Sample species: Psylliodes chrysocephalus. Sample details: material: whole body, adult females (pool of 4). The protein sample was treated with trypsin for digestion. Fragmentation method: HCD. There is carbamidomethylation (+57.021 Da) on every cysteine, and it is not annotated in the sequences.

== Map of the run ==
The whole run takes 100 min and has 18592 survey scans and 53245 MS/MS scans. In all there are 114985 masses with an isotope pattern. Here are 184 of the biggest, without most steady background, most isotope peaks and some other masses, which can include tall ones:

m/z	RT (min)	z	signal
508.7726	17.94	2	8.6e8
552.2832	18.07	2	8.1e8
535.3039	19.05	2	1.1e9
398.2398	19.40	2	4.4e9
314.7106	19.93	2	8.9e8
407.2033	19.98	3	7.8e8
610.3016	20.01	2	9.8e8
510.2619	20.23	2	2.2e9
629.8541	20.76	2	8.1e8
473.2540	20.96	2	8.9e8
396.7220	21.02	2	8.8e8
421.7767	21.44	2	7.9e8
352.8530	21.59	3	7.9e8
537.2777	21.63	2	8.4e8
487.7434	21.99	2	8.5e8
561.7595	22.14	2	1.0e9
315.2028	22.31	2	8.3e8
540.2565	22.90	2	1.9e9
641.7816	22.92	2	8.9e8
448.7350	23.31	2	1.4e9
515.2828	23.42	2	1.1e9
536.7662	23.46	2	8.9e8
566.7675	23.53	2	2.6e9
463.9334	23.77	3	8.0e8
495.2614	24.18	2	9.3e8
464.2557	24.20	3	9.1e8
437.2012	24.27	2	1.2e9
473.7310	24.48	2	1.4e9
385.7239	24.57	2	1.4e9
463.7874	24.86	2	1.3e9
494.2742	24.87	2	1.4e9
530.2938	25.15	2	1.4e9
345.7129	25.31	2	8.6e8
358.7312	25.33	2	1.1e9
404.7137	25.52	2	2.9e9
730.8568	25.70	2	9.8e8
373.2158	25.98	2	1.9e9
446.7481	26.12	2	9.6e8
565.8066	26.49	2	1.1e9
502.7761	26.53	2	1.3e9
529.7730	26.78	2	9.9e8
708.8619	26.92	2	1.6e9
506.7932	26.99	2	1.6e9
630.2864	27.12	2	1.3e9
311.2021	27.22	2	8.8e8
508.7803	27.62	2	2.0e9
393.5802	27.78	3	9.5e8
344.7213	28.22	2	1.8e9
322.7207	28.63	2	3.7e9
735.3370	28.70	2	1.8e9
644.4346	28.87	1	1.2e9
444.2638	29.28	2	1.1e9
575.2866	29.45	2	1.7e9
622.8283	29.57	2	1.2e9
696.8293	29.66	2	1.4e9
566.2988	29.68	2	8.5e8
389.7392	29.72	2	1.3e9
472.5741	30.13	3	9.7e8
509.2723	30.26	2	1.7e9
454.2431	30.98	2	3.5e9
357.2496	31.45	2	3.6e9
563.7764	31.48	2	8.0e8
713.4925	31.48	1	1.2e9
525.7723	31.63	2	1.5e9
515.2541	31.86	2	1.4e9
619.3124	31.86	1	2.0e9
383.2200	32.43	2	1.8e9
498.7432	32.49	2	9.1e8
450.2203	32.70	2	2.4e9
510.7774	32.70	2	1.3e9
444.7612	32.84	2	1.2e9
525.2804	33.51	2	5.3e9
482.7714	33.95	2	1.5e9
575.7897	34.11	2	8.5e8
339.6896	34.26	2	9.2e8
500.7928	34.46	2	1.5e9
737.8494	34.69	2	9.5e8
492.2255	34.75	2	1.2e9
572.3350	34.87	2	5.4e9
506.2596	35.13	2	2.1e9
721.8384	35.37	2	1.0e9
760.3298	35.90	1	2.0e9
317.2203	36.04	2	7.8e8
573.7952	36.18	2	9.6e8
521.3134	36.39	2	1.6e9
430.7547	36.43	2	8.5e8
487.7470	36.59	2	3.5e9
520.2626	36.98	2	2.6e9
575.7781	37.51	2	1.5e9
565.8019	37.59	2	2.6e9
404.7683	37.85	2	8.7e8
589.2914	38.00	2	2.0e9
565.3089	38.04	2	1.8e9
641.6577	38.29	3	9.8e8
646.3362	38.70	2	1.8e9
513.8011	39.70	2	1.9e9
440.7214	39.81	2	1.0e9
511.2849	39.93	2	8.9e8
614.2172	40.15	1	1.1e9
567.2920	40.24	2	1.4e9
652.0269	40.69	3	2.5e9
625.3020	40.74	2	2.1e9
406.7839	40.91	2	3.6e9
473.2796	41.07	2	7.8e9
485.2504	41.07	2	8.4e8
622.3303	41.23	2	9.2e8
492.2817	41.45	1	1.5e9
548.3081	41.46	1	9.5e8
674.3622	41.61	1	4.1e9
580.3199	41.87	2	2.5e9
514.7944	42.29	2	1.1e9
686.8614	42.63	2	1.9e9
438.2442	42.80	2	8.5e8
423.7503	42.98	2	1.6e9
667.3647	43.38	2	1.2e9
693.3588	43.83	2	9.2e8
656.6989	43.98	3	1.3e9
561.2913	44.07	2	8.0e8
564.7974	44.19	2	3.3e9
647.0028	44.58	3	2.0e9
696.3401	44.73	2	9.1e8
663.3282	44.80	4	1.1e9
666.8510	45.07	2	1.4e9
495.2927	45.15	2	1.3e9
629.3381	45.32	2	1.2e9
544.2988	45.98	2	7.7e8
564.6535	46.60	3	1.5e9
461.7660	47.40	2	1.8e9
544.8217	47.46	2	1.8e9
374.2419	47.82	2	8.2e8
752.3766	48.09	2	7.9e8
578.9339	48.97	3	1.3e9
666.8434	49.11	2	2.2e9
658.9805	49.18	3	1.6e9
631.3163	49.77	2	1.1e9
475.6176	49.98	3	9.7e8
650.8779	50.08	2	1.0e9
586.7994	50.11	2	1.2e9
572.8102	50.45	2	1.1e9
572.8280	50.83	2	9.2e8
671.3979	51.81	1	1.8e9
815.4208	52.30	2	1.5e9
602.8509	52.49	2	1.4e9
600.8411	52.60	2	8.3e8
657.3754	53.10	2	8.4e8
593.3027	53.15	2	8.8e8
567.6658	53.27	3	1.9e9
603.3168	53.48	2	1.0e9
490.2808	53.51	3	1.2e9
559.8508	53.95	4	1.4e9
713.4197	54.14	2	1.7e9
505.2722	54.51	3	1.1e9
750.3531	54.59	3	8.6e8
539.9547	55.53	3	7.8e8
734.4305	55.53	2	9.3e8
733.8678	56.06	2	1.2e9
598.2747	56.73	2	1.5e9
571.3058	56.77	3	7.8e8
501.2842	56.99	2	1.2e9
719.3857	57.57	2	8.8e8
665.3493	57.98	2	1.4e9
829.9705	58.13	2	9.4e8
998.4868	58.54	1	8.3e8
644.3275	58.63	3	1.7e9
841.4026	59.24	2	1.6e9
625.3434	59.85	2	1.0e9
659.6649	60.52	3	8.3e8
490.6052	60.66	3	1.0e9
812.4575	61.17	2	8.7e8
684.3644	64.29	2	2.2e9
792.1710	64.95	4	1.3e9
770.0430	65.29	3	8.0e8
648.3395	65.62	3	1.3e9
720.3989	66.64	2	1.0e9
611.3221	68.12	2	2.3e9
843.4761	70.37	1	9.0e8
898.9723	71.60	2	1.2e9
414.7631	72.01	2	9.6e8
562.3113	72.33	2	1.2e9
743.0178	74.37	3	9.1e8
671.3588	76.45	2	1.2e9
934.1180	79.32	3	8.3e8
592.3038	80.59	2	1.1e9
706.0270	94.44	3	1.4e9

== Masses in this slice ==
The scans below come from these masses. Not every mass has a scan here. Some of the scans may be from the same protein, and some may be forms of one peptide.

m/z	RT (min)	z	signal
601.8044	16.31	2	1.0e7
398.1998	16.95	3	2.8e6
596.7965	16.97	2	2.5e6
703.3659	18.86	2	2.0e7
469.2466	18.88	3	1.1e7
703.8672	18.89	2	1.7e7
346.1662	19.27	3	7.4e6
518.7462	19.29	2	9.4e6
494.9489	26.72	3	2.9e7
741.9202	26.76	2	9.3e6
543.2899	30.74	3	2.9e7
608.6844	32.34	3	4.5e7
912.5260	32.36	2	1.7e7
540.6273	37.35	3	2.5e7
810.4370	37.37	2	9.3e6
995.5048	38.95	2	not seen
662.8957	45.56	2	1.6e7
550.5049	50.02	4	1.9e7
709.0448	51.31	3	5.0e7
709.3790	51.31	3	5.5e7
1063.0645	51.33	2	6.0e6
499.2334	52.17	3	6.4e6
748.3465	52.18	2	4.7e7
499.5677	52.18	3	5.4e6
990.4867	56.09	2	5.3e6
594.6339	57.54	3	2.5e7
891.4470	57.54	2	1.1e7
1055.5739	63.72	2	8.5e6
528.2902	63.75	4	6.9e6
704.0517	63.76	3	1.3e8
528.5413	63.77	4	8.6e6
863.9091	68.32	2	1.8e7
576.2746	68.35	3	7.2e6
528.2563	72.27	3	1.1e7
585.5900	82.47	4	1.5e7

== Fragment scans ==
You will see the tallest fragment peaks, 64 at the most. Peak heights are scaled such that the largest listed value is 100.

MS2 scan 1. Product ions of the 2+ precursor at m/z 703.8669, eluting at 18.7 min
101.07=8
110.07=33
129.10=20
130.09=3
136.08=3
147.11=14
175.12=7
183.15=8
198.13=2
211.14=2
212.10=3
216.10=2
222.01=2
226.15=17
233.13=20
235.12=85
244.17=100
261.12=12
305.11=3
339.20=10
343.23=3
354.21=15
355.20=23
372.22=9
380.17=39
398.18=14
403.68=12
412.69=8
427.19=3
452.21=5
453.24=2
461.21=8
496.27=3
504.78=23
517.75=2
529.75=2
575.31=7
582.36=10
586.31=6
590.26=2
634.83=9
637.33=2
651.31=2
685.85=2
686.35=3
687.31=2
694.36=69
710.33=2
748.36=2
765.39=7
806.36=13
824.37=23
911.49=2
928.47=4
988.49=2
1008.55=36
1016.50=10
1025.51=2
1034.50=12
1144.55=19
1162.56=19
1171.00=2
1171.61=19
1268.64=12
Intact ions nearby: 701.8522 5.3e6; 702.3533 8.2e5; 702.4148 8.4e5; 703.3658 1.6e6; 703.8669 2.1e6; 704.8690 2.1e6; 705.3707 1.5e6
What each peak is: 147.11 -> y1 +K, 244.17 -> y2 +P, 372.22 -> y3 +Q, 582.36 -> y5 +PI, 911.49 -> y8 +NTN, 1008.55 -> y9 +P, 504.78 -> y9++, 1171.61 -> y10 +Y, 586.31 -> y10++, 634.83 -> y11++ +P, 235.12 -> b2 +HP, 398.18 -> b3 +Y, 710.33 -> b6 +PNT, 824.37 -> b7 +N, 412.69 -> b7++, 461.21 -> b8++ +P, 1034.50 -> b9 +I, 517.75 -> b9++, 1162.56 -> b10 +Q, 129.10 -> y1-H2O, 130.09 -> y1-NH3, 226.15 -> y2-H2O, 354.21 -> y3-H2O, 355.20 -> y3-NH3, 496.27 -> y9-NH3++, 380.17 -> b3-H2O, 806.36 -> b7-H2O, 403.68 -> b7-H2O++, 452.21 -> b8-H2O++, 1016.50 -> b9-H2O, 1144.55 -> b10-H2O, 694.36 -> p-H2O++, 183.15 -> int PI-CO, 211.14 -> int PI, 212.10 -> int PN, 216.10 -> int NT, 233.13 -> int PY-CO, 261.12 -> int PY, 339.20 -> int PIQ, 427.19 -> int PNTN, 453.24 -> int NPIQ, 637.33 -> int PNTNPI, 687.31 -> int PYPNTN, 101.07 -> Q immonium, 110.07 -> H immonium, 136.08 -> Y immonium
Hits: {"HPYPNTNPIQPK picked at isotope +1": "99%"}
From: non-specific serine/threonine protein kinase (PSYICH_LOCUS4557, A0A9P0CR31)

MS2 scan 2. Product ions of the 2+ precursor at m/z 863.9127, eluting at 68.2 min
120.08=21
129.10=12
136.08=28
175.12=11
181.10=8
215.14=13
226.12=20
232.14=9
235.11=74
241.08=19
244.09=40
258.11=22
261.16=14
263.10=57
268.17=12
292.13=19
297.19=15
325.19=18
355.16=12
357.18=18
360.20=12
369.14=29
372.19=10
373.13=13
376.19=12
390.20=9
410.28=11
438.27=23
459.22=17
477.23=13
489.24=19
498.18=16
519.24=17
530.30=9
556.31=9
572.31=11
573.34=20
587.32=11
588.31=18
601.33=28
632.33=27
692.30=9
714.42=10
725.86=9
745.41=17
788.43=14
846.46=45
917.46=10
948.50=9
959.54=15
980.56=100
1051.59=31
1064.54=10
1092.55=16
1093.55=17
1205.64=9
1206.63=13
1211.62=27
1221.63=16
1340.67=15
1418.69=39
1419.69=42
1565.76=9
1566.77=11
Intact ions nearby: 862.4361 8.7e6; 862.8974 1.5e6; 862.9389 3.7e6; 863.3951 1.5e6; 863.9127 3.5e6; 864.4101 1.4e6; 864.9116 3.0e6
What each peak is: 175.12 -> y1 +R, 980.56 -> y8, 1051.59 -> y9 +A, 1211.62 -> y10 +C, 1340.67 -> y11 +E, 725.86 -> y12-H2O++, 241.08 -> b2-H2O, 369.14 -> b3-H2O, 498.18 -> b4-H2O, 120.08 -> F immonium
Hits: {"EEQECAPSFTFLLR": "90%"}
From: non-specific serine/threonine protein kinase (PSYICH_LOCUS4557, A0A9P0CR31)

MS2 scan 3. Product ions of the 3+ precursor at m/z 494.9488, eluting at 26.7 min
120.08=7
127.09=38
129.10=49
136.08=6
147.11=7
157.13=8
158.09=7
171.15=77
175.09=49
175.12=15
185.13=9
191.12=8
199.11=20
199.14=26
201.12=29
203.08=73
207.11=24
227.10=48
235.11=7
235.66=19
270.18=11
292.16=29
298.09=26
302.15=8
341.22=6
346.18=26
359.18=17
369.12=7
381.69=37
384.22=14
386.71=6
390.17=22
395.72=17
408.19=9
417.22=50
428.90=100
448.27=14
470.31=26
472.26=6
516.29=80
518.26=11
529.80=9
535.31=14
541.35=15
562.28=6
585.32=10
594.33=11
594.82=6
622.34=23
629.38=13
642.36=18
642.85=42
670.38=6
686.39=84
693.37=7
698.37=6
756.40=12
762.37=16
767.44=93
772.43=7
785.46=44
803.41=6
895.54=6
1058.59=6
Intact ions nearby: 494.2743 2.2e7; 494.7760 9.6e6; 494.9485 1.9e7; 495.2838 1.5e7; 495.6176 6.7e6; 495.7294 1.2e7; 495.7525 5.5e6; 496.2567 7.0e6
What each peak is: 175.12 -> y1 +R, 470.31 -> y4 +PVV, 235.66 -> y4++, 541.35 -> y5 +A, 767.44 -> y7 +PE, 384.22 -> y7++, 895.54 -> y8 +K, 448.27 -> y8++, 529.80 -> y9++ +Y, 594.33 -> y10++ +E, 642.85 -> y11++ +P, 428.90 -> y11+++, 199.14 -> b2 +VV, 158.09 -> y1-NH3, 585.32 -> y10-H2O++, 171.15 -> a2, 390.17 -> int PEY, 518.26 -> int PEYK, 136.08 -> Y immonium
Hits: {"VVPEYKPEAPVVR": "99%"}
From: non-specific serine/threonine protein kinase (PSYICH_LOCUS4557, A0A9P0CR31)
Further peaks fit a co-eluting peptide: AMVGIVAGGGR [z=2] - 203.08 -> b2, 302.15 -> b3, 346.18 -> y4, 359.18 -> b4, 417.22 -> y5, 472.26 -> b5, 516.29 -> y6, 686.39 -> y8, 785.46 -> y9

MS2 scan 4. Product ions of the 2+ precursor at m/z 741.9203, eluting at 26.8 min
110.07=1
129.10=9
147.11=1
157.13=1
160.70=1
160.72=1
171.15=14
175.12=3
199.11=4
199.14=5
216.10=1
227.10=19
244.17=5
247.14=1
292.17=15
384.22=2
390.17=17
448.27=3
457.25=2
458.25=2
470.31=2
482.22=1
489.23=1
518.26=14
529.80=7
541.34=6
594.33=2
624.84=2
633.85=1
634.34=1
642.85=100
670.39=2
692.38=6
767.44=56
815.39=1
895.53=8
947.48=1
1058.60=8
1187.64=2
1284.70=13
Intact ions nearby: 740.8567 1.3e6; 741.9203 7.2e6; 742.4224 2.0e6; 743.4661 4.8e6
The same neutral mass as scan 3, at another charge and at about the same time. The peaks in common include scan 3's y5, y7, y7++, y8, y8++, y9++, y10++ and y11++.
What each peak is: 175.12 -> y1 +R, 470.31 -> y4 +PVV, 541.34 -> y5 +A, 670.39 -> y6 +E, 767.44 -> y7 +P, 384.22 -> y7++, 895.53 -> y8 +K, 448.27 -> y8++, 1058.60 -> y9 +Y, 529.80 -> y9++, 1187.64 -> y10 +E, 594.33 -> y10++, 1284.70 -> y11 +P, 642.85 -> y11++, 692.38 -> y12++ +V, 199.14 -> b2 +VV, 633.85 -> y11-H2O++, 634.34 -> y11-NH3++, 171.15 -> a2, 199.11 -> int PE-CO, 227.10 -> int PE, 292.17 -> int YK, 390.17 -> int PEY, 489.23 -> int VPEY, 518.26 -> int PEYK
Hits: {"VVPEYKPEAPVVR": "99%"}
From: non-specific serine/threonine protein kinase (PSYICH_LOCUS4557, A0A9P0CR31)

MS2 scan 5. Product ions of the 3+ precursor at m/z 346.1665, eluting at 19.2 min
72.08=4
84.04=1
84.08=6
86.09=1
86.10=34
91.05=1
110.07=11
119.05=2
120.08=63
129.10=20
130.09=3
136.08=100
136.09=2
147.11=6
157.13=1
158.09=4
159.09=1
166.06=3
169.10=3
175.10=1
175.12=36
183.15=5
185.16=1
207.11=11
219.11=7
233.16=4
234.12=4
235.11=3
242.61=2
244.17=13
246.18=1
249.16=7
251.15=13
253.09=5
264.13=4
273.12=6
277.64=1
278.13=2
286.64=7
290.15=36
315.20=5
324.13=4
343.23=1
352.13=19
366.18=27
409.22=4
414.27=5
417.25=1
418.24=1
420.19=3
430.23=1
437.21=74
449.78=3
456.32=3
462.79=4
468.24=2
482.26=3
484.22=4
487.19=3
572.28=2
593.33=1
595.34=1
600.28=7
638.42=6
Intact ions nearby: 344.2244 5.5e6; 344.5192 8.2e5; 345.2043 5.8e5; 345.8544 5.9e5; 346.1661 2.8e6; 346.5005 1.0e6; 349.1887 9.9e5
What each peak is: 175.12 -> y1 +R, 290.15 -> y2 +D, 251.15 -> b2 +IH, 366.18 -> b3 +D, 437.21 -> b4 +A, 219.11 -> b4++, 600.28 -> b5 +Y, 158.09 -> y1-NH3, 273.12 -> y2-NH3, 420.19 -> y3-NH3, 409.22 -> a4, 572.28 -> a5, 207.11 -> int AY-CO, 235.11 -> int AY, 253.09 -> int HD, 324.13 -> int HDA, 487.19 -> int HDAY, 86.10 -> L/I immonium, 110.07 -> H immonium, 120.08 -> F immonium, 136.08 -> Y immonium
Hits: {"IHDAYFDR": "99%"}
From: non-specific serine/threonine protein kinase (PSYICH_LOCUS4557, A0A9P0CR31)

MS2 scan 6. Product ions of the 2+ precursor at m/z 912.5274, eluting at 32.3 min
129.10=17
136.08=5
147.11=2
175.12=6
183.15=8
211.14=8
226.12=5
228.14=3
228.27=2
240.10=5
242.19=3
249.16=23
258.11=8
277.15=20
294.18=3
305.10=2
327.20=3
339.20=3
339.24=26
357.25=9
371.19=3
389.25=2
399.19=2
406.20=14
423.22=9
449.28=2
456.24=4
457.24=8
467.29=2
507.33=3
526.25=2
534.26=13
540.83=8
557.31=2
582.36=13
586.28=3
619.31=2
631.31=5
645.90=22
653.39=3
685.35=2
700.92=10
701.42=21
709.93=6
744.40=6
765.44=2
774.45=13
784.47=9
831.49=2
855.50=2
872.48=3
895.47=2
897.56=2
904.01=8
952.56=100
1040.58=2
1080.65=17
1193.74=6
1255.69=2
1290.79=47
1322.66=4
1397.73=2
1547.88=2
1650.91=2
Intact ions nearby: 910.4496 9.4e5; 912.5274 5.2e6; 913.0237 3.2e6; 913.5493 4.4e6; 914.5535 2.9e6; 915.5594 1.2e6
What each peak is: 175.12 -> y1 +R, 389.25 -> y3 +TI, 784.47 -> y7, 855.50 -> y8 +A, 952.56 -> y9 +P, 1080.65 -> y10 +K, 540.83 -> y10++, 1193.74 -> y11 +I, 1290.79 -> y12 +P, 645.90 -> y12++, 709.93 -> y13++ +Q, 1547.88 -> y14 +E, 774.45 -> y14++, 277.15 -> b2 +YI, 406.20 -> b3 +E, 534.26 -> b4 +Q, 631.31 -> b5 +P, 744.40 -> b6 +I, 872.48 -> b7 +K, 1040.58 -> b9 +PA, 700.92 -> y13-H2O++, 701.42 -> y13-NH3++, 765.44 -> y14-H2O++, 249.16 -> a2, 904.01 -> p-NH3++, 183.15 -> int PI-CO, 211.14 -> int PI, 226.12 -> int QP, 240.10 -> int EQ-H2O, 242.19 -> int IK, 258.11 -> int EQ, 339.20 -> int QPI, 339.24 -> int PIK, 371.19 -> int IEQ, 467.29 -> int QPIK, 507.33 -> int PIKPA, 136.08 -> Y immonium
Hits: {"YIEQPIKPAPAQVTIR": "99%"}
From: non-specific serine/threonine protein kinase (PSYICH_LOCUS4557, A0A9P0CR31)

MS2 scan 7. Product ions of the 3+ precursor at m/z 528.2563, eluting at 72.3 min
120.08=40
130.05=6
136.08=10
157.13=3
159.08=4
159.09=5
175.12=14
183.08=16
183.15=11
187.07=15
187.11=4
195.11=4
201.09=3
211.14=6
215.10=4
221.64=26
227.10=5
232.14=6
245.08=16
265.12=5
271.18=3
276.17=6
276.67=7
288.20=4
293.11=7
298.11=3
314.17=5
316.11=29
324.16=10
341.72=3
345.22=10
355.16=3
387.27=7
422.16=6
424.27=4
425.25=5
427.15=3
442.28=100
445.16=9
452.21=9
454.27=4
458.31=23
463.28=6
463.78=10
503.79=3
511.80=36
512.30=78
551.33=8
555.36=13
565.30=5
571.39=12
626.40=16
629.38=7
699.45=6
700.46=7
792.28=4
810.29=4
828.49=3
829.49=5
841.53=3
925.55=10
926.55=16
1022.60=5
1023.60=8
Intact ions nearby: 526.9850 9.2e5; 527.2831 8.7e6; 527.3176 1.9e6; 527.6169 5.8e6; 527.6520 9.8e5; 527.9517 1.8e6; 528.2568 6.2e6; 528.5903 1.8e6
What each peak is: 175.12 -> y1 +R, 232.14 -> y2 +G, 345.22 -> y3 +I, 442.28 -> y4 +P, 221.64 -> y4++, 555.36 -> y5 +L, 626.40 -> y6 +A, 293.11 -> b2 +YE, 422.16 -> b3 +E, 810.29 -> b6 +WDS, 425.25 -> y4-NH3, 792.28 -> b6-H2O, 265.12 -> a2, 120.08 -> F immonium, 136.08 -> Y immonium, 159.09 -> W immonium
Hits: {"YEEWDSFALPIGR": "99%"}
From: non-specific serine/threonine protein kinase (PSYICH_LOCUS4557, A0A9P0CR31)

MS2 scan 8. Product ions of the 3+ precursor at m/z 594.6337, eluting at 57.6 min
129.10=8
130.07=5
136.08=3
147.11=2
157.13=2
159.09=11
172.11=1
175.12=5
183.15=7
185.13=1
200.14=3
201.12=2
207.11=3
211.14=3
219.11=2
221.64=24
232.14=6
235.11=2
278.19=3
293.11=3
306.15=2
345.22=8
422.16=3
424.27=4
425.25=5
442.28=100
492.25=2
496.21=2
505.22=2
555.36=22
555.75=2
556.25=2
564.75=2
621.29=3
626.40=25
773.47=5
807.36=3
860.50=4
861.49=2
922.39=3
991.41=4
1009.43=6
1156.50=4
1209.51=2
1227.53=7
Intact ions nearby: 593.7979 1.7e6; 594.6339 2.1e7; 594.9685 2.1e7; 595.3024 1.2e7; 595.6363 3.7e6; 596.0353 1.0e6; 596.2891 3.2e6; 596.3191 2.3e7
Relative to scan 7, the neutral mass is about 199.13 Da heavier. Shared peaks include scan 7's y1, y2, y3, y4, y4++, y5 and y6. Shifted by that mass: scan 7's b2 to 492.25 (b4 here), b3 to 621.29 (b5 here), b6 to 1009.43 (b8 here).
What each peak is: 175.12 -> y1 +R, 232.14 -> y2 +G, 345.22 -> y3 +I, 442.28 -> y4 +P, 221.64 -> y4++, 555.36 -> y5 +L, 278.19 -> y5++, 626.40 -> y6 +A, 773.47 -> y7 +F, 860.50 -> y8 +S, 200.14 -> b2 +AK, 492.25 -> b4 +YE, 621.29 -> b5 +E, 807.36 -> b6 +W, 922.39 -> b7 +D, 1009.43 -> b8 +S, 505.22 -> b8++, 1156.50 -> b9 +F, 1227.53 -> b10 +A, 424.27 -> y4-H2O, 425.25 -> y4-NH3, 991.41 -> b8-H2O, 496.21 -> b8-H2O++, 1209.51 -> b10-H2O, 157.13 -> int AL-CO, 183.15 -> int LP-CO, 185.13 -> int AL, 207.11 -> int SF-CO, 211.14 -> int LP, 219.11 -> int FA, 235.11 -> int SF, 293.11 -> int YE, 306.15 -> int SFA, 422.16 -> int YEE, 136.08 -> Y immonium, 159.09 -> W immonium
Hits: {"AKYEEWDSFALPIGR": "99%"}
From: non-specific serine/threonine protein kinase (PSYICH_LOCUS4557, A0A9P0CR31)

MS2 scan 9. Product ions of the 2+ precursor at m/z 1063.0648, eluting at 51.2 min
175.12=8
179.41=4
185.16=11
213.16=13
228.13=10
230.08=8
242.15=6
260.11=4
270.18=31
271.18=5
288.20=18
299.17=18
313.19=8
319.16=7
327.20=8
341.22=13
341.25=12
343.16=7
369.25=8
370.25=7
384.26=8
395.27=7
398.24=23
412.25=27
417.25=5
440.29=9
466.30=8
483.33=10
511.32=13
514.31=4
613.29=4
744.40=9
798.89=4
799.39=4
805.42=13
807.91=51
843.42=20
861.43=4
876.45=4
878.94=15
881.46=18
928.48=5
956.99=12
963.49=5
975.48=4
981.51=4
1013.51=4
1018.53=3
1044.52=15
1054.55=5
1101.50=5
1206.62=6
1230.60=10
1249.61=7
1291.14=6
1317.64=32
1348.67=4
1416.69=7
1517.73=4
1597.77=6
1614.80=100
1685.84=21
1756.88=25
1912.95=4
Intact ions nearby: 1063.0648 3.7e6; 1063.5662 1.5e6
What each peak is: 175.12 -> y1 +R, 288.20 -> y2 +L, 417.25 -> y3 +E, 744.40 -> y6 +NNV, 881.46 -> y7 +H, 1044.52 -> y8 +Y, 1230.60 -> y9 +W, 1317.64 -> y10 +S, 1416.69 -> y11 +V, 1517.73 -> y12 +T, 1614.80 -> y13 +P, 807.91 -> y13++, 1685.84 -> y14 +A, 843.42 -> y14++, 1756.88 -> y15 +A, 878.94 -> y15++, 928.48 -> y16++ +V, 1912.95 -> y17 +G, 956.99 -> y17++, 213.16 -> b2 +VI, 270.18 -> b3 +G, 369.25 -> b4 +V, 440.29 -> b5 +A, 511.32 -> b6 +A, 805.42 -> b15++, 271.18 -> y2-NH3, 1597.77 -> y13-NH3, 798.89 -> y13-H2O++, 799.39 -> y13-NH3++, 185.16 -> a2, 341.25 -> a4, 483.33 -> a6, 1054.55 -> p-NH3++, 228.13 -> int GVA, 242.15 -> int VAA, 299.17 -> int GVAA, 341.22 -> int IGVA, 343.16 -> int NVE
Hits: {"VIGVAAPTVSWYHNNVELR": "99%"}
From: non-specific serine/threonine protein kinase (PSYICH_LOCUS4557, A0A9P0CR31)

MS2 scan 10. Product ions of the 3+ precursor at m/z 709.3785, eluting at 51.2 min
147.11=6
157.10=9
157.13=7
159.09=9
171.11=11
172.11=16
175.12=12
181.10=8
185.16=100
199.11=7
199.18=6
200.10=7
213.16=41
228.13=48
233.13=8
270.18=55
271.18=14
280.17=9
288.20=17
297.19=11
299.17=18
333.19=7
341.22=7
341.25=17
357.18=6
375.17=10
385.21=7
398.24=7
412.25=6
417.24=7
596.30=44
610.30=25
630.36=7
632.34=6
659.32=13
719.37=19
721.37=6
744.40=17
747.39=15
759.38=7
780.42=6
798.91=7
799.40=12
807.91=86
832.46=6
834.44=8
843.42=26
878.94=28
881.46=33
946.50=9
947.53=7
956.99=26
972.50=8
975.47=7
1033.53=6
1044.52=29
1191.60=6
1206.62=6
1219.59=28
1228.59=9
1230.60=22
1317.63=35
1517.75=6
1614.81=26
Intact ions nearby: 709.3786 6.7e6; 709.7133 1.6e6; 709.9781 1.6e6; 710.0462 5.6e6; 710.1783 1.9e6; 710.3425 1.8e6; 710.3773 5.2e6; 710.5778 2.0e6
What each peak is: 175.12 -> y1 +R, 288.20 -> y2 +L, 417.24 -> y3 +E, 630.36 -> y5 +NV, 744.40 -> y6 +N, 881.46 -> y7 +H, 1044.52 -> y8 +Y, 1230.60 -> y9 +W, 1317.63 -> y10 +S, 659.32 -> y10++, 1517.75 -> y12 +TV, 759.38 -> y12++, 1614.81 -> y13 +P, 807.91 -> y13++, 843.42 -> y14++ +A, 878.94 -> y15++ +A, 956.99 -> y17++ +GV, 213.16 -> b2 +VI, 270.18 -> b3 +G, 798.91 -> y13-H2O++, 799.40 -> y13-NH3++, 185.16 -> a2, 157.10 -> int GV, 171.11 -> int IG, 181.10 -> int PT-H2O, 199.11 -> int PT, 228.13 -> int GVA, 299.17 -> int GVAA, 341.22 -> int IGVA, 385.21 -> int PTVS, 159.09 -> W immonium
Hits: {"VIGVAAPTVSWYHNNVELR picked at isotope +1": "99%"}
From: non-specific serine/threonine protein kinase (PSYICH_LOCUS4557, A0A9P0CR31)

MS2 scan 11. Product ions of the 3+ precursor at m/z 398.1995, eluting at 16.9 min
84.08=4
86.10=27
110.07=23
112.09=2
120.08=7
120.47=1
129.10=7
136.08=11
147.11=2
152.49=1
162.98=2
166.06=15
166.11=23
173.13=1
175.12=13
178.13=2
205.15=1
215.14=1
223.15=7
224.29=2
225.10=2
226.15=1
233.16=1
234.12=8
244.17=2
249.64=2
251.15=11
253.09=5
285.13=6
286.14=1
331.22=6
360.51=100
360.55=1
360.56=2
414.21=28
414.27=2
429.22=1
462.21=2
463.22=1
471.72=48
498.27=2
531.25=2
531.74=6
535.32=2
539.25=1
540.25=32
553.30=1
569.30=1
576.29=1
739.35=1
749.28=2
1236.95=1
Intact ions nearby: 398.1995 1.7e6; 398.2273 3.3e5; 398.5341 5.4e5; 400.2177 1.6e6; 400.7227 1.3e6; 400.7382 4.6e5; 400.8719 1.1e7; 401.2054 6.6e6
What each peak is: 175.12 -> y1 +R, 331.22 -> y2 +R, 166.11 -> y2++, 414.21 -> y6++, 471.72 -> y7++ +D, 540.25 -> y8++ +H, 360.51 -> y8+++, 251.15 -> b2 +IH, 429.22 -> y3-NH3, 576.29 -> y4-NH3, 739.35 -> y5-NH3, 463.22 -> y7-NH3++, 531.25 -> y8-H2O++, 531.74 -> y8-NH3++, 223.15 -> a2, 225.10 -> int HD-CO, 253.09 -> int HD, 86.10 -> L/I immonium, 110.07 -> H immonium, 112.09 -> R-NH3 immonium, 120.08 -> F immonium, 136.08 -> Y immonium
Hits: {"IHDAYFDRR": "98%"}
From: non-specific serine/threonine protein kinase (PSYICH_LOCUS4557, A0A9P0CR31)

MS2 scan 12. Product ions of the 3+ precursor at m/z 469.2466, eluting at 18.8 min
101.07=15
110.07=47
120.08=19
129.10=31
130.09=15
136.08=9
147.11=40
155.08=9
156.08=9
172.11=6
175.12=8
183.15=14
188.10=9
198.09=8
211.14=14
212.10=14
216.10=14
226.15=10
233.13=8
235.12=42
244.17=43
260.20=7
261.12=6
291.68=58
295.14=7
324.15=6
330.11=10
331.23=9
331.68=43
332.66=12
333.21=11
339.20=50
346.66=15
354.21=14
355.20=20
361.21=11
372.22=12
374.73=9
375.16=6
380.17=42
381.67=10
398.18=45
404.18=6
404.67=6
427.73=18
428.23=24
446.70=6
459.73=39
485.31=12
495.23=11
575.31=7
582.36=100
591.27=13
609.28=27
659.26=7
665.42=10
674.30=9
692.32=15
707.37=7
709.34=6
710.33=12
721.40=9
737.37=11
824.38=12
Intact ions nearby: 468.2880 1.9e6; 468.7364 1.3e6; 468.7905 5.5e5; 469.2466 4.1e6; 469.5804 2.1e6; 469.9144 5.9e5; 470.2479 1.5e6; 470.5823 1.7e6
What each peak is: 147.11 -> y1 +K, 244.17 -> y2 +P, 372.22 -> y3 +Q, 485.31 -> y4 +I, 582.36 -> y5 +P, 291.68 -> y5++, 235.12 -> b2 +HP, 398.18 -> b3 +Y, 495.23 -> b4 +P, 609.28 -> b5 +N, 710.33 -> b6 +T, 129.10 -> y1-H2O, 130.09 -> y1-NH3, 226.15 -> y2-H2O, 354.21 -> y3-H2O, 355.20 -> y3-NH3, 380.17 -> b3-H2O, 591.27 -> b5-H2O, 692.32 -> b6-H2O, 346.66 -> b6-H2O++, 404.18 -> b7-NH3++, 183.15 -> int PI-CO, 188.10 -> int NT-CO, 198.09 -> int NT-H2O, 211.14 -> int PI, 212.10 -> int PN, 216.10 -> int NT, 233.13 -> int PY-CO, 261.12 -> int PY, 339.20 -> int PIQ, 375.16 -> int YPN, 101.07 -> Q immonium, 110.07 -> H immonium, 136.08 -> Y immonium
Hits: {"HPYPNTNPIQPK": "99%"}
From: non-specific serine/threonine protein kinase (PSYICH_LOCUS4557, A0A9P0CR31)

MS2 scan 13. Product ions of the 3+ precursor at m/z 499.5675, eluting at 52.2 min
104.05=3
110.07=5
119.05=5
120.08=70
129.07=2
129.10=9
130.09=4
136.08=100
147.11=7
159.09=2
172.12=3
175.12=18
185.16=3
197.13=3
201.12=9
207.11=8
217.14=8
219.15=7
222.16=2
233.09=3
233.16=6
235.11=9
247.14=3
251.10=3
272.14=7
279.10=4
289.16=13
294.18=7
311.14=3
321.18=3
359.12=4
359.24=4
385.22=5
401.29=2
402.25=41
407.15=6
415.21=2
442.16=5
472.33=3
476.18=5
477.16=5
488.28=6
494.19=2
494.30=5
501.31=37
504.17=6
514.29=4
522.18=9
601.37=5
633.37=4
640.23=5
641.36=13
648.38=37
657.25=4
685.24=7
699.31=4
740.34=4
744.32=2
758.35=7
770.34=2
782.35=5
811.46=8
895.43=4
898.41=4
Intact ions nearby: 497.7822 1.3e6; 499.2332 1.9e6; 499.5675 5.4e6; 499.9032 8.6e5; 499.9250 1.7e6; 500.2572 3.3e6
What each peak is: 175.12 -> y1 +R, 289.16 -> y2 +N, 402.25 -> y3 +I, 501.31 -> y4 +V, 648.38 -> y5 +F, 235.11 -> b2 +YA, 407.15 -> b4 +GD, 522.18 -> b5 +D, 272.14 -> y2-NH3, 385.22 -> y3-NH3, 504.17 -> b5-H2O, 207.11 -> a2, 494.19 -> a5, 129.07 -> int AG, 247.14 -> int FV, 251.10 -> int DY-CO, 279.10 -> int DY, 311.14 -> int YF, 359.12 -> int AGDD, 442.16 -> int DYY, 120.08 -> F immonium, 136.08 -> Y immonium
Hits: {"YAGDDYYFVINR picked at isotope +1": "99%"}
From: non-specific serine/threonine protein kinase (PSYICH_LOCUS4557, A0A9P0CR31)

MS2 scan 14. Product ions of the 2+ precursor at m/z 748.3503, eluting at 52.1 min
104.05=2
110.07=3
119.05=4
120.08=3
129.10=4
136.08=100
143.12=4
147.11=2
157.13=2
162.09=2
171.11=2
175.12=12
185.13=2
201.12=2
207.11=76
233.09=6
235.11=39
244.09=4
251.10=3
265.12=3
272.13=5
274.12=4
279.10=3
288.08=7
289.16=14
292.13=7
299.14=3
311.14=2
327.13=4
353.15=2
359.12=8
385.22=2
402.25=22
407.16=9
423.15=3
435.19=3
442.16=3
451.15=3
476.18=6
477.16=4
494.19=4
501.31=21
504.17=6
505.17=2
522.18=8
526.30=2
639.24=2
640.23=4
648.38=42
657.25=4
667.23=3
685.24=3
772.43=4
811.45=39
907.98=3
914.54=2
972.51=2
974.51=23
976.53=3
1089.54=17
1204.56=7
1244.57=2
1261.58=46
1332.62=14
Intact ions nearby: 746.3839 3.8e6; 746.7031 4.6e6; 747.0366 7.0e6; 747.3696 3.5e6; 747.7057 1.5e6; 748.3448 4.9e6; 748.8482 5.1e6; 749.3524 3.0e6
What each peak is: 175.12 -> y1 +R, 289.16 -> y2 +N, 402.25 -> y3 +I, 501.31 -> y4 +V, 648.38 -> y5 +F, 811.45 -> y6 +Y, 974.51 -> y7 +Y, 1089.54 -> y8 +D, 1204.56 -> y9 +D, 1261.58 -> y10 +G, 1332.62 -> y11 +A, 235.11 -> b2 +YA, 292.13 -> b3 +G, 407.16 -> b4 +D, 522.18 -> b5 +D, 685.24 -> b6 +Y, 272.13 -> y2-NH3, 385.22 -> y3-NH3, 274.12 -> b3-H2O, 504.17 -> b5-H2O, 667.23 -> b6-H2O, 207.11 -> a2, 494.19 -> a5, 657.25 -> a6, 244.09 -> int AGD, 251.10 -> int DY-CO, 279.10 -> int DY, 288.08 -> int GDD, 299.14 -> int YY-CO, 311.14 -> int YF, 327.13 -> int YY, 359.12 -> int AGDD, 442.16 -> int DYY, 451.15 -> int GDDY, 120.08 -> F immonium, 136.08 -> Y immonium
Hits: {"YAGDDYYFVINR": "99%"}
From: non-specific serine/threonine protein kinase (PSYICH_LOCUS4557, A0A9P0CR31)

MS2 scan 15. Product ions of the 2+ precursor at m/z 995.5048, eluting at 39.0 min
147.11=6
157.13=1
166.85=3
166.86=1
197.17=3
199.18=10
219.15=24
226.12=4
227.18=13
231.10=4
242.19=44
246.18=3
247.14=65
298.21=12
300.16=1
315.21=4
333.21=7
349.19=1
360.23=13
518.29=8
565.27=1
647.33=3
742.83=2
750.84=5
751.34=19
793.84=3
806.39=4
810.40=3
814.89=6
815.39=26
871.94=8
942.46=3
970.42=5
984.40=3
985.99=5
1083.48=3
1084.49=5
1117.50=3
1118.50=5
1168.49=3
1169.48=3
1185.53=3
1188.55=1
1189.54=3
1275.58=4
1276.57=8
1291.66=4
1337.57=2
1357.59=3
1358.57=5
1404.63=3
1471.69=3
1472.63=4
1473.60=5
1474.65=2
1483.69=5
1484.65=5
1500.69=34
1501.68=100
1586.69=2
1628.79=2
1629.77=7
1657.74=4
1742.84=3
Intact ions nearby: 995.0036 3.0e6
What each peak is: 147.11 -> y1 +K, 246.18 -> y2 +V, 333.21 -> y3 +S, 518.29 -> y5 +GQ, 647.33 -> y6 +E, 810.40 -> y7 +Y, 970.42 -> y8 +C, 1117.50 -> y9 +F, 1188.55 -> y10 +A, 1275.58 -> y11 +S, 1404.63 -> y12 +Q[Deamidated], 1501.68 -> y13 +P, 751.34 -> y13++, 1629.77 -> y14 +K, 815.39 -> y14++, 1742.84 -> y15 +I, 871.94 -> y15++, 247.14 -> b2 +FV, 360.23 -> b3 +I, 1471.69 -> b12, 315.21 -> y3-H2O, 1484.65 -> y13-NH3, 742.83 -> y13-NH3++, 806.39 -> y14-H2O++, 219.15 -> a2, 985.99 -> p-H2O++, 242.19 -> int IK, 1118.50 -> y9 isotope, 1276.57 -> y11 isotope
Hits: {"FVIKPQ[Deamidated]SAFCYEGQSVK picked at isotope +1": "75%", "FVIKPQSAFCYEGQSVK picked at isotope +2": "15%"}
From: non-specific serine/threonine protein kinase (PSYICH_LOCUS4557, A0A9P0CR31)

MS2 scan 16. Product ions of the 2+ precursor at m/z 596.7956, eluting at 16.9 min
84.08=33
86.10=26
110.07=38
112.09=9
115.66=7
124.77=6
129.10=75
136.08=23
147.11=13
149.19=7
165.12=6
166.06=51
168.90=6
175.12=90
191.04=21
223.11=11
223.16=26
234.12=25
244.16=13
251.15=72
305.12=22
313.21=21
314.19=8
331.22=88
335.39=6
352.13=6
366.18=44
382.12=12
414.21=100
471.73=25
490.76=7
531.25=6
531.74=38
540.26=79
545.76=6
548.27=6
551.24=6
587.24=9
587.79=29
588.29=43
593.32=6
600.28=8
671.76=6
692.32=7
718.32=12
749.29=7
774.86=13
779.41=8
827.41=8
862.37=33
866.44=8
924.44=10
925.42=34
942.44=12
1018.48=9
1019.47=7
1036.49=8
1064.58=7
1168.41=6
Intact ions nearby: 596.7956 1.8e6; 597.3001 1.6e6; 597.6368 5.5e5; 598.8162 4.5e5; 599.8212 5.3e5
Same neutral mass as scan 11, in a different charge state and at about the same time. The peaks in common include scan 11's b2, y1, y2, y6++, y7++ and y8++.
What each peak is: 175.12 -> y1 +R, 331.22 -> y2 +R, 593.32 -> y4 +FD, 827.41 -> y6 +AY, 414.21 -> y6++, 942.44 -> y7 +D, 471.73 -> y7++, 540.26 -> y8++ +H, 251.15 -> b2 +IH, 366.18 -> b3 +D, 600.28 -> b5 +AY, 862.37 -> b7 +FD, 1018.48 -> b8 +R, 313.21 -> y2-H2O, 314.19 -> y2-NH3, 924.44 -> y7-H2O, 925.42 -> y7-NH3, 531.25 -> y8-H2O++, 531.74 -> y8-NH3++, 223.16 -> a2, 587.79 -> p-H2O++, 588.29 -> p-NH3++, 86.10 -> L/I immonium, 110.07 -> H immonium, 112.09 -> R-NH3 immonium, 136.08 -> Y immonium
Hits: {"IHDAYFDRR": "99%"}
From: non-specific serine/threonine protein kinase (PSYICH_LOCUS4557, A0A9P0CR31)

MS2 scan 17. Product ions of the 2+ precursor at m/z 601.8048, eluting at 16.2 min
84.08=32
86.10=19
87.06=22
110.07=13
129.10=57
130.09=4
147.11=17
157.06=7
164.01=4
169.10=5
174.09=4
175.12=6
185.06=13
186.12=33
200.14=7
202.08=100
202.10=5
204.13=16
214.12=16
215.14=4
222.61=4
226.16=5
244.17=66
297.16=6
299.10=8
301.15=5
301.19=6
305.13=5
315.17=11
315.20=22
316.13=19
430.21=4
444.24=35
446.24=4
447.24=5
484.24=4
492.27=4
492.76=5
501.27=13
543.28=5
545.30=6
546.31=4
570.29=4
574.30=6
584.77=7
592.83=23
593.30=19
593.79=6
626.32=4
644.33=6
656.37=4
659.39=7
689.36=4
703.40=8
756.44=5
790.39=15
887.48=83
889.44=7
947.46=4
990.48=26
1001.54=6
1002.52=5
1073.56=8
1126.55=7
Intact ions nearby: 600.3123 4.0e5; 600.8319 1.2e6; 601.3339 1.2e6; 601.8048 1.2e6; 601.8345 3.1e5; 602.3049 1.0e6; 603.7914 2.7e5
What each peak is: 147.11 -> y1 +K, 244.17 -> y2 +P, 315.20 -> y3 +A, 703.40 -> y7, 887.48 -> y9 +PS, 444.24 -> y9++, 1001.54 -> y10 +N, 501.27 -> y10++, 202.08 -> b2 +SN, 316.13 -> b3 +N, 129.10 -> y1-H2O, 130.09 -> y1-NH3, 226.16 -> y2-H2O, 492.27 -> y10-H2O++, 492.76 -> y10-NH3++, 185.06 -> b2-NH3, 299.10 -> b3-NH3, 174.09 -> a2, 169.10 -> int AP, 84.08 -> K-NH3 immonium, 86.10 -> L/I immonium, 87.06 -> N immonium
Hits: {"SNNPSSTSLAPK": "99%"}
From: non-specific serine/threonine protein kinase (PSYICH_LOCUS4557, A0A9P0CR31)
Further peaks fit a co-eluting peptide: KGDEIIVNQGK [z=2] - 186.12 -> b2, 204.13 -> y2, 301.15 -> b3, 446.24 -> y4, 543.28 -> b5, 545.30 -> y5

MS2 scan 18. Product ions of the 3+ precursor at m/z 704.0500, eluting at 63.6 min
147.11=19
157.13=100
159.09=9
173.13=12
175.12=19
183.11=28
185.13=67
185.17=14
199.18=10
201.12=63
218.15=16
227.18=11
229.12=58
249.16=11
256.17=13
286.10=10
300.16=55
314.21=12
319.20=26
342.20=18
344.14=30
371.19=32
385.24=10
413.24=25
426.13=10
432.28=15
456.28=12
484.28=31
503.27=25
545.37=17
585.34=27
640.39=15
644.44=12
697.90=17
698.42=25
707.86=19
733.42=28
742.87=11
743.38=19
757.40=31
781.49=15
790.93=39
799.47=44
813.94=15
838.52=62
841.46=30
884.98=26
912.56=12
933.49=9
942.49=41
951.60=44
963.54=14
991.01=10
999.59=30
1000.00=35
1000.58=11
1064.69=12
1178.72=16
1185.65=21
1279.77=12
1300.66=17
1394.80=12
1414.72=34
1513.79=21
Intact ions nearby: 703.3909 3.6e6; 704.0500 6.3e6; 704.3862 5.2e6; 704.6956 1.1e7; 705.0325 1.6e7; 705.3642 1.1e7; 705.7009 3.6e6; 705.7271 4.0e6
What each peak is: 147.11 -> y1 +K, 585.34 -> y5, 698.42 -> y6 +L, 799.47 -> y7 +T, 912.56 -> y8 +L, 999.59 -> y9 +S, 1185.65 -> y11 +GE, 1300.66 -> y12 +D, 1414.72 -> y13 +N, 707.86 -> y13++, 1513.79 -> y14 +V, 757.40 -> y14++, 813.94 -> y15++ +I, 185.13 -> b2 +AL, 256.17 -> b3 +A, 371.19 -> b4 +D, 484.28 -> b5 +L, 157.13 -> a2, 456.28 -> a5, 300.16 -> int LAD, 342.20 -> int DLI, 413.24 -> int LADL
Hits: {"ALADLIVNDGESLTLTTHVK": "99%"}
From: non-specific serine/threonine protein kinase (PSYICH_LOCUS4557, A0A9P0CR31)

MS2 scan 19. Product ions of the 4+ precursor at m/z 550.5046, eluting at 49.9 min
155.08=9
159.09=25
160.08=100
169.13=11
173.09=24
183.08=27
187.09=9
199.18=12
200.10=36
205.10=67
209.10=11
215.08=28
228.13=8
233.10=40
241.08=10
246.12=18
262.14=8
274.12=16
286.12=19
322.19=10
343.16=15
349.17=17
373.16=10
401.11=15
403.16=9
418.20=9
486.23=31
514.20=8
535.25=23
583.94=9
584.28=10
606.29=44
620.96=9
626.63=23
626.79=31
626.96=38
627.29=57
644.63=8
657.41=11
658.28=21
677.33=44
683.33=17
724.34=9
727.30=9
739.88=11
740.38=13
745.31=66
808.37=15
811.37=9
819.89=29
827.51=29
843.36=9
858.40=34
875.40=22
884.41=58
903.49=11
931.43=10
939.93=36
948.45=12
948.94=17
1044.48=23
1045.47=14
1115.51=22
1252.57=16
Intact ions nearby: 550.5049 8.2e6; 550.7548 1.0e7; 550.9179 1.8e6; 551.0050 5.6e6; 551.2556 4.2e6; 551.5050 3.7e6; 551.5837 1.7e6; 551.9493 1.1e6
What each peak is: 262.14 -> y2 +DK, 349.17 -> y3 +S, 486.23 -> y4 +H, 658.28 -> y6 +GD, 745.31 -> y7 +S, 373.16 -> y7++, 858.40 -> y8 +L, 1044.48 -> y9 +W, 1115.51 -> y10 +A, 1252.57 -> y11 +H, 626.79 -> y11++, 418.20 -> y11+++, 683.33 -> y12++ +I, 739.88 -> y13++ +L, 819.89 -> y14++ +C, 884.41 -> y15++ +E, 948.45 -> y16++ +Q, 233.10 -> b2 +MT, 727.30 -> y7-H2O, 875.40 -> y15-H2O++, 939.93 -> y16-NH3++, 215.08 -> b2-H2O, 286.12 -> b3-H2O, 205.10 -> a2, 155.08 -> int TA-H2O, 173.09 -> int TA, 200.10 -> int AQ, 209.10 -> int HA, 246.12 -> int CL-CO, 274.12 -> int CL, 322.19 -> int IHA, 403.16 -> int ECL, 159.09 -> W immonium, 740.38 -> y13++ isotope
Hits: {"MTAQECLIHAWLSGDHSDK": "99%"}
From: non-specific serine/threonine protein kinase (PSYICH_LOCUS4557, A0A9P0CR31)

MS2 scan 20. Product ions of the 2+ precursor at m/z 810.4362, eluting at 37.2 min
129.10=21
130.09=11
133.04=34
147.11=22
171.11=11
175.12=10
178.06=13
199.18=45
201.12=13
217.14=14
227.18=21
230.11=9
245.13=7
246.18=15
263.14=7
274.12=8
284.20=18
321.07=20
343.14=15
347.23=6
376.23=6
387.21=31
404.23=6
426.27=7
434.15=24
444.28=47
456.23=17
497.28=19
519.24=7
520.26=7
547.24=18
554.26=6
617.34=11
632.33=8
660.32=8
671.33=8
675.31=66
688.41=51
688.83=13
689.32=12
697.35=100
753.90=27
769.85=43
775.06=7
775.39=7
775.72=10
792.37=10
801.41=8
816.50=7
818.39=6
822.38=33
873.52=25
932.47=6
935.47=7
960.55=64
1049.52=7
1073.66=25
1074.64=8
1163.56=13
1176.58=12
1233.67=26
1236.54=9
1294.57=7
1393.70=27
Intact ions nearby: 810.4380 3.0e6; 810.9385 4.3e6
What each peak is: 147.11 -> y1 +K, 246.18 -> y2 +V, 347.23 -> y3 +T, 444.28 -> y4 +P, 688.41 -> y6 +PF, 816.50 -> y7 +K, 873.52 -> y8 +G, 960.55 -> y9 +S, 1233.67 -> y11 +CL, 1393.70 -> y12 +C, 697.35 -> y12++, 753.90 -> y13++ +L, 227.18 -> b2 +LL, 387.21 -> b3 +C, 547.24 -> b4 +C, 660.32 -> b5 +L, 932.47 -> b8 +SGK, 1176.58 -> b10 +PF, 129.10 -> y1-H2O, 130.09 -> y1-NH3, 426.27 -> y4-H2O, 199.18 -> a2, 519.24 -> a4, 632.33 -> a5, 201.12 -> int LS, 245.13 -> int PF, 274.12 -> int LC, 321.07 -> int CC, 434.15 -> int LCC, 133.04 -> C(cam) immonium
Hits: {"LLCCLSGKPFPTVK": "99%"}
From: non-specific serine/threonine protein kinase (PSYICH_LOCUS4557, A0A9P0CR31)

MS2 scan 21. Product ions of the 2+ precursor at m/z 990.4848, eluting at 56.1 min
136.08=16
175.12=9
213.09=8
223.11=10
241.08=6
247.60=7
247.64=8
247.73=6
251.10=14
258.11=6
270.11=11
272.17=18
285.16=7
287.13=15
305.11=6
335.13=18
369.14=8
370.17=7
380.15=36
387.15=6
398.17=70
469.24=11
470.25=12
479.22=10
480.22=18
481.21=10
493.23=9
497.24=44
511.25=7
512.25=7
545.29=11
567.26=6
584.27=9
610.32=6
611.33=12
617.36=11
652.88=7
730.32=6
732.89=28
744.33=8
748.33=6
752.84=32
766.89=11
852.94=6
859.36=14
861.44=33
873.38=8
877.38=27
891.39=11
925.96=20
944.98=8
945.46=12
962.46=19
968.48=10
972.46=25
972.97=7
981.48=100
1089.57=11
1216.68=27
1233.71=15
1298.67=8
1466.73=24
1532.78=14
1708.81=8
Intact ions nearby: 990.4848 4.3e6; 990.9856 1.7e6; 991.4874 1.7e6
What each peak is: 175.12 -> y1 +R, 272.17 -> y2 +P, 1233.71 -> y10, 617.36 -> y10++, 652.88 -> y11++ +A, 732.89 -> y12++ +C, 861.44 -> y14++ +QE, 925.96 -> y15++ +E, 387.15 -> b3 +EEQ, 1708.81 -> b14, 1216.68 -> y10-NH3, 852.94 -> y14-NH3++, 241.08 -> b2-H2O, 369.14 -> b3-H2O, 981.48 -> p-H2O++
Hits: {"EEQECAPSFTFLLRPR": "99%"}
From: non-specific serine/threonine protein kinase (PSYICH_LOCUS4557, A0A9P0CR31)

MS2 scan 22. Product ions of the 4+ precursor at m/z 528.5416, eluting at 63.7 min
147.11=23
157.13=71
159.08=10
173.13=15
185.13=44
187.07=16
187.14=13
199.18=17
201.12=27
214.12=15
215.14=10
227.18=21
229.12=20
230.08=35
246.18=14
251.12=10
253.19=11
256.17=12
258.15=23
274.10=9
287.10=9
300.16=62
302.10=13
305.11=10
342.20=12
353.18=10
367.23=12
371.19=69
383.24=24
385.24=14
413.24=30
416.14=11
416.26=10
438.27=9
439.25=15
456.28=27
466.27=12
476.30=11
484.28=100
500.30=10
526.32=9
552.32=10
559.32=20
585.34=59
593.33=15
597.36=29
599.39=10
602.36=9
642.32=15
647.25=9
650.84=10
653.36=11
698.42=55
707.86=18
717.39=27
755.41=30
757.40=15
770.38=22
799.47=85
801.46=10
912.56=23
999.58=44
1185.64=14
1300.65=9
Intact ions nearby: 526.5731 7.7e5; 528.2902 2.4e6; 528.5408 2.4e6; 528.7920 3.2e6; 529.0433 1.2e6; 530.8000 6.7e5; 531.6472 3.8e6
What each peak is: 147.11 -> y1 +K, 246.18 -> y2 +V, 383.24 -> y3 +H, 585.34 -> y5 +TT, 698.42 -> y6 +L, 799.47 -> y7 +T, 912.56 -> y8 +L, 999.58 -> y9 +S, 500.30 -> y9++, 1185.64 -> y11 +GE, 593.33 -> y11++, 650.84 -> y12++ +D, 707.86 -> y13++ +N, 757.40 -> y14++ +V, 185.13 -> b2 +AL, 256.17 -> b3 +A, 371.19 -> b4 +D, 484.28 -> b5 +L, 597.36 -> b6 +I, 642.32 -> y12-NH3++, 353.18 -> b4-H2O, 466.27 -> b5-H2O, 157.13 -> a2, 456.28 -> a5, 159.08 -> int AD-CO, 173.13 -> int SL-CO, 187.07 -> int AD, 187.14 -> int LT-CO, 199.18 -> int LI-CO, 201.12 -> int SL, 214.12 -> int VN, 215.14 -> int LT, 227.18 -> int LI, 229.12 -> int DL, 230.08 -> int ND, 274.10 -> int GES, 287.10 -> int NDG, 300.16 -> int LAD, 302.10 -> int DGE, 342.20 -> int DLI, 413.24 -> int LADL, 416.14 -> int NDGE
Hits: {"ALADLIVNDGESLTLTTHVK picked at isotope +1": "99%"}
From: non-specific serine/threonine protein kinase (PSYICH_LOCUS4557, A0A9P0CR31)

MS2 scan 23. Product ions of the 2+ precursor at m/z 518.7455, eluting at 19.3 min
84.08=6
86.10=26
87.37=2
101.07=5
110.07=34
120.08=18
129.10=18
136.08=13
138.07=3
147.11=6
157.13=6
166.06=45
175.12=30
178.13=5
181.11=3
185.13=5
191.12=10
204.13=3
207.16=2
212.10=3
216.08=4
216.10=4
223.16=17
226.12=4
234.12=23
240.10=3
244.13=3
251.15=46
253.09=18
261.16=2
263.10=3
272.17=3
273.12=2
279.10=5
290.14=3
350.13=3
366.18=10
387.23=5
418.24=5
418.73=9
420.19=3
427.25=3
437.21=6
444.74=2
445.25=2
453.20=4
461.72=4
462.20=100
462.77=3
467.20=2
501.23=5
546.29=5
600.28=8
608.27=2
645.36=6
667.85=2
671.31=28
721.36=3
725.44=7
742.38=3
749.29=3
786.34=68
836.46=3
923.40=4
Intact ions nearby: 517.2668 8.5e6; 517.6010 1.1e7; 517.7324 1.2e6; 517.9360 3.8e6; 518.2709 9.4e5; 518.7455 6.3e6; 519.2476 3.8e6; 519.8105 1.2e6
The same neutral mass as scan 5, at another charge and at about the same time. The peaks in common include that scan's b2, b3, b4, b5, y1 and y2.
What each peak is: 175.12 -> y1 +R, 290.14 -> y2 +D, 671.31 -> y5 +AYF, 786.34 -> y6 +D, 923.40 -> y7 +H, 462.20 -> y7++, 251.15 -> b2 +IH, 366.18 -> b3 +D, 437.21 -> b4 +A, 600.28 -> b5 +Y, 273.12 -> y2-NH3, 420.19 -> y3-NH3, 453.20 -> y7-H2O++, 223.16 -> a2, 253.09 -> int HD, 263.10 -> int FD, 350.13 -> int DAY, 86.10 -> L/I immonium, 110.07 -> H immonium, 120.08 -> F immonium, 136.08 -> Y immonium
Hits: {"IHDAYFDR": "99%"}
From: non-specific serine/threonine protein kinase (PSYICH_LOCUS4557, A0A9P0CR31)

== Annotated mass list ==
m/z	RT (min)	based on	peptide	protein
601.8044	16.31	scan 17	SNNPSSTSLAPK	non-specific serine/threonine protein kinase (A0A9P0CR31)
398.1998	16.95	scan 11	IHDAYFDRR	non-specific serine/threonine protein kinase (A0A9P0CR31)
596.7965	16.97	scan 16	IHDAYFDRR	non-specific serine/threonine protein kinase (A0A9P0CR31)
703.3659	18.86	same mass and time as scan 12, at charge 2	HPYPNTNPIQPK	non-specific serine/threonine protein kinase (A0A9P0CR31)
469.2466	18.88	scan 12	HPYPNTNPIQPK	non-specific serine/threonine protein kinase (A0A9P0CR31)
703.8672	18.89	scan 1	HPYPNTNPIQPK picked at isotope +1	non-specific serine/threonine protein kinase (A0A9P0CR31)
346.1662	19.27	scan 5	IHDAYFDR	non-specific serine/threonine protein kinase (A0A9P0CR31)
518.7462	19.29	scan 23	IHDAYFDR	non-specific serine/threonine protein kinase (A0A9P0CR31)
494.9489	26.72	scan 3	VVPEYKPEAPVVR	non-specific serine/threonine protein kinase (A0A9P0CR31)
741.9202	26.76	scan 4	VVPEYKPEAPVVR	non-specific serine/threonine protein kinase (A0A9P0CR31)
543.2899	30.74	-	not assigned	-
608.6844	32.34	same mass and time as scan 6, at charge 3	YIEQPIKPAPAQVTIR	non-specific serine/threonine protein kinase (A0A9P0CR31)
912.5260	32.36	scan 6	YIEQPIKPAPAQVTIR	non-specific serine/threonine protein kinase (A0A9P0CR31)
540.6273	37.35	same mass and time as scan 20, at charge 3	LLCCLSGKPFPTVK	non-specific serine/threonine protein kinase (A0A9P0CR31)
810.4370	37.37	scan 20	LLCCLSGKPFPTVK	non-specific serine/threonine protein kinase (A0A9P0CR31)
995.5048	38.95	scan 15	FVIKPQ[Deamidated]SAFCYEGQSVK picked at isotope +1 (uncertain)	non-specific serine/threonine protein kinase (A0A9P0CR31)
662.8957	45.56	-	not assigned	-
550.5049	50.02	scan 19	MTAQECLIHAWLSGDHSDK	non-specific serine/threonine protein kinase (A0A9P0CR31)
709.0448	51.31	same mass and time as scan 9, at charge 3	VIGVAAPTVSWYHNNVELR	non-specific serine/threonine protein kinase (A0A9P0CR31)
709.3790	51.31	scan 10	VIGVAAPTVSWYHNNVELR picked at isotope +1	non-specific serine/threonine protein kinase (A0A9P0CR31)
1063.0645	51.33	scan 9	VIGVAAPTVSWYHNNVELR	non-specific serine/threonine protein kinase (A0A9P0CR31)
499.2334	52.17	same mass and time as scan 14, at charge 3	YAGDDYYFVINR	non-specific serine/threonine protein kinase (A0A9P0CR31)
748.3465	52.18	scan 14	YAGDDYYFVINR	non-specific serine/threonine protein kinase (A0A9P0CR31)
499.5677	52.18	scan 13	YAGDDYYFVINR picked at isotope +1	non-specific serine/threonine protein kinase (A0A9P0CR31)
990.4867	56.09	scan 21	EEQECAPSFTFLLRPR	non-specific serine/threonine protein kinase (A0A9P0CR31)
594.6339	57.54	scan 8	AKYEEWDSFALPIGR	non-specific serine/threonine protein kinase (A0A9P0CR31)
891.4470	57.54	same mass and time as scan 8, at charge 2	AKYEEWDSFALPIGR	non-specific serine/threonine protein kinase (A0A9P0CR31)
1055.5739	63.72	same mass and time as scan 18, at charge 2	ALADLIVNDGESLTLTTHVK	non-specific serine/threonine protein kinase (A0A9P0CR31)
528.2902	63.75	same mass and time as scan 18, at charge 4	ALADLIVNDGESLTLTTHVK	non-specific serine/threonine protein kinase (A0A9P0CR31)
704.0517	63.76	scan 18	ALADLIVNDGESLTLTTHVK	non-specific serine/threonine protein kinase (A0A9P0CR31)
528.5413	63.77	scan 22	ALADLIVNDGESLTLTTHVK picked at isotope +1	non-specific serine/threonine protein kinase (A0A9P0CR31)
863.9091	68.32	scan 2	EEQECAPSFTFLLR	non-specific serine/threonine protein kinase (A0A9P0CR31)
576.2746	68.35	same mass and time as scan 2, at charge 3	EEQECAPSFTFLLR	non-specific serine/threonine protein kinase (A0A9P0CR31)
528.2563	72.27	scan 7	YEEWDSFALPIGR	non-specific serine/threonine protein kinase (A0A9P0CR31)
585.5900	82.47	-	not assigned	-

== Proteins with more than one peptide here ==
- Scans 1, 2, 3, 4, 5, 6, 7, 8, 9, 10, 11, 12, 13, 14, 15, 16, 17, 18, 19, 20, 21, 22 and 23: 16 peptides of non-specific serine/threonine protein kinase (PSYICH_LOCUS4557, A0A9P0CR31). These scans cover residues 8188-8206, 8224-8238, 8255-8263, 8269-8285, 8290-8308, 8317-8328, 8362-8374, 8386-8401, 8411-8424, 8504-8543 and 8607-8626 of its 8904 residues.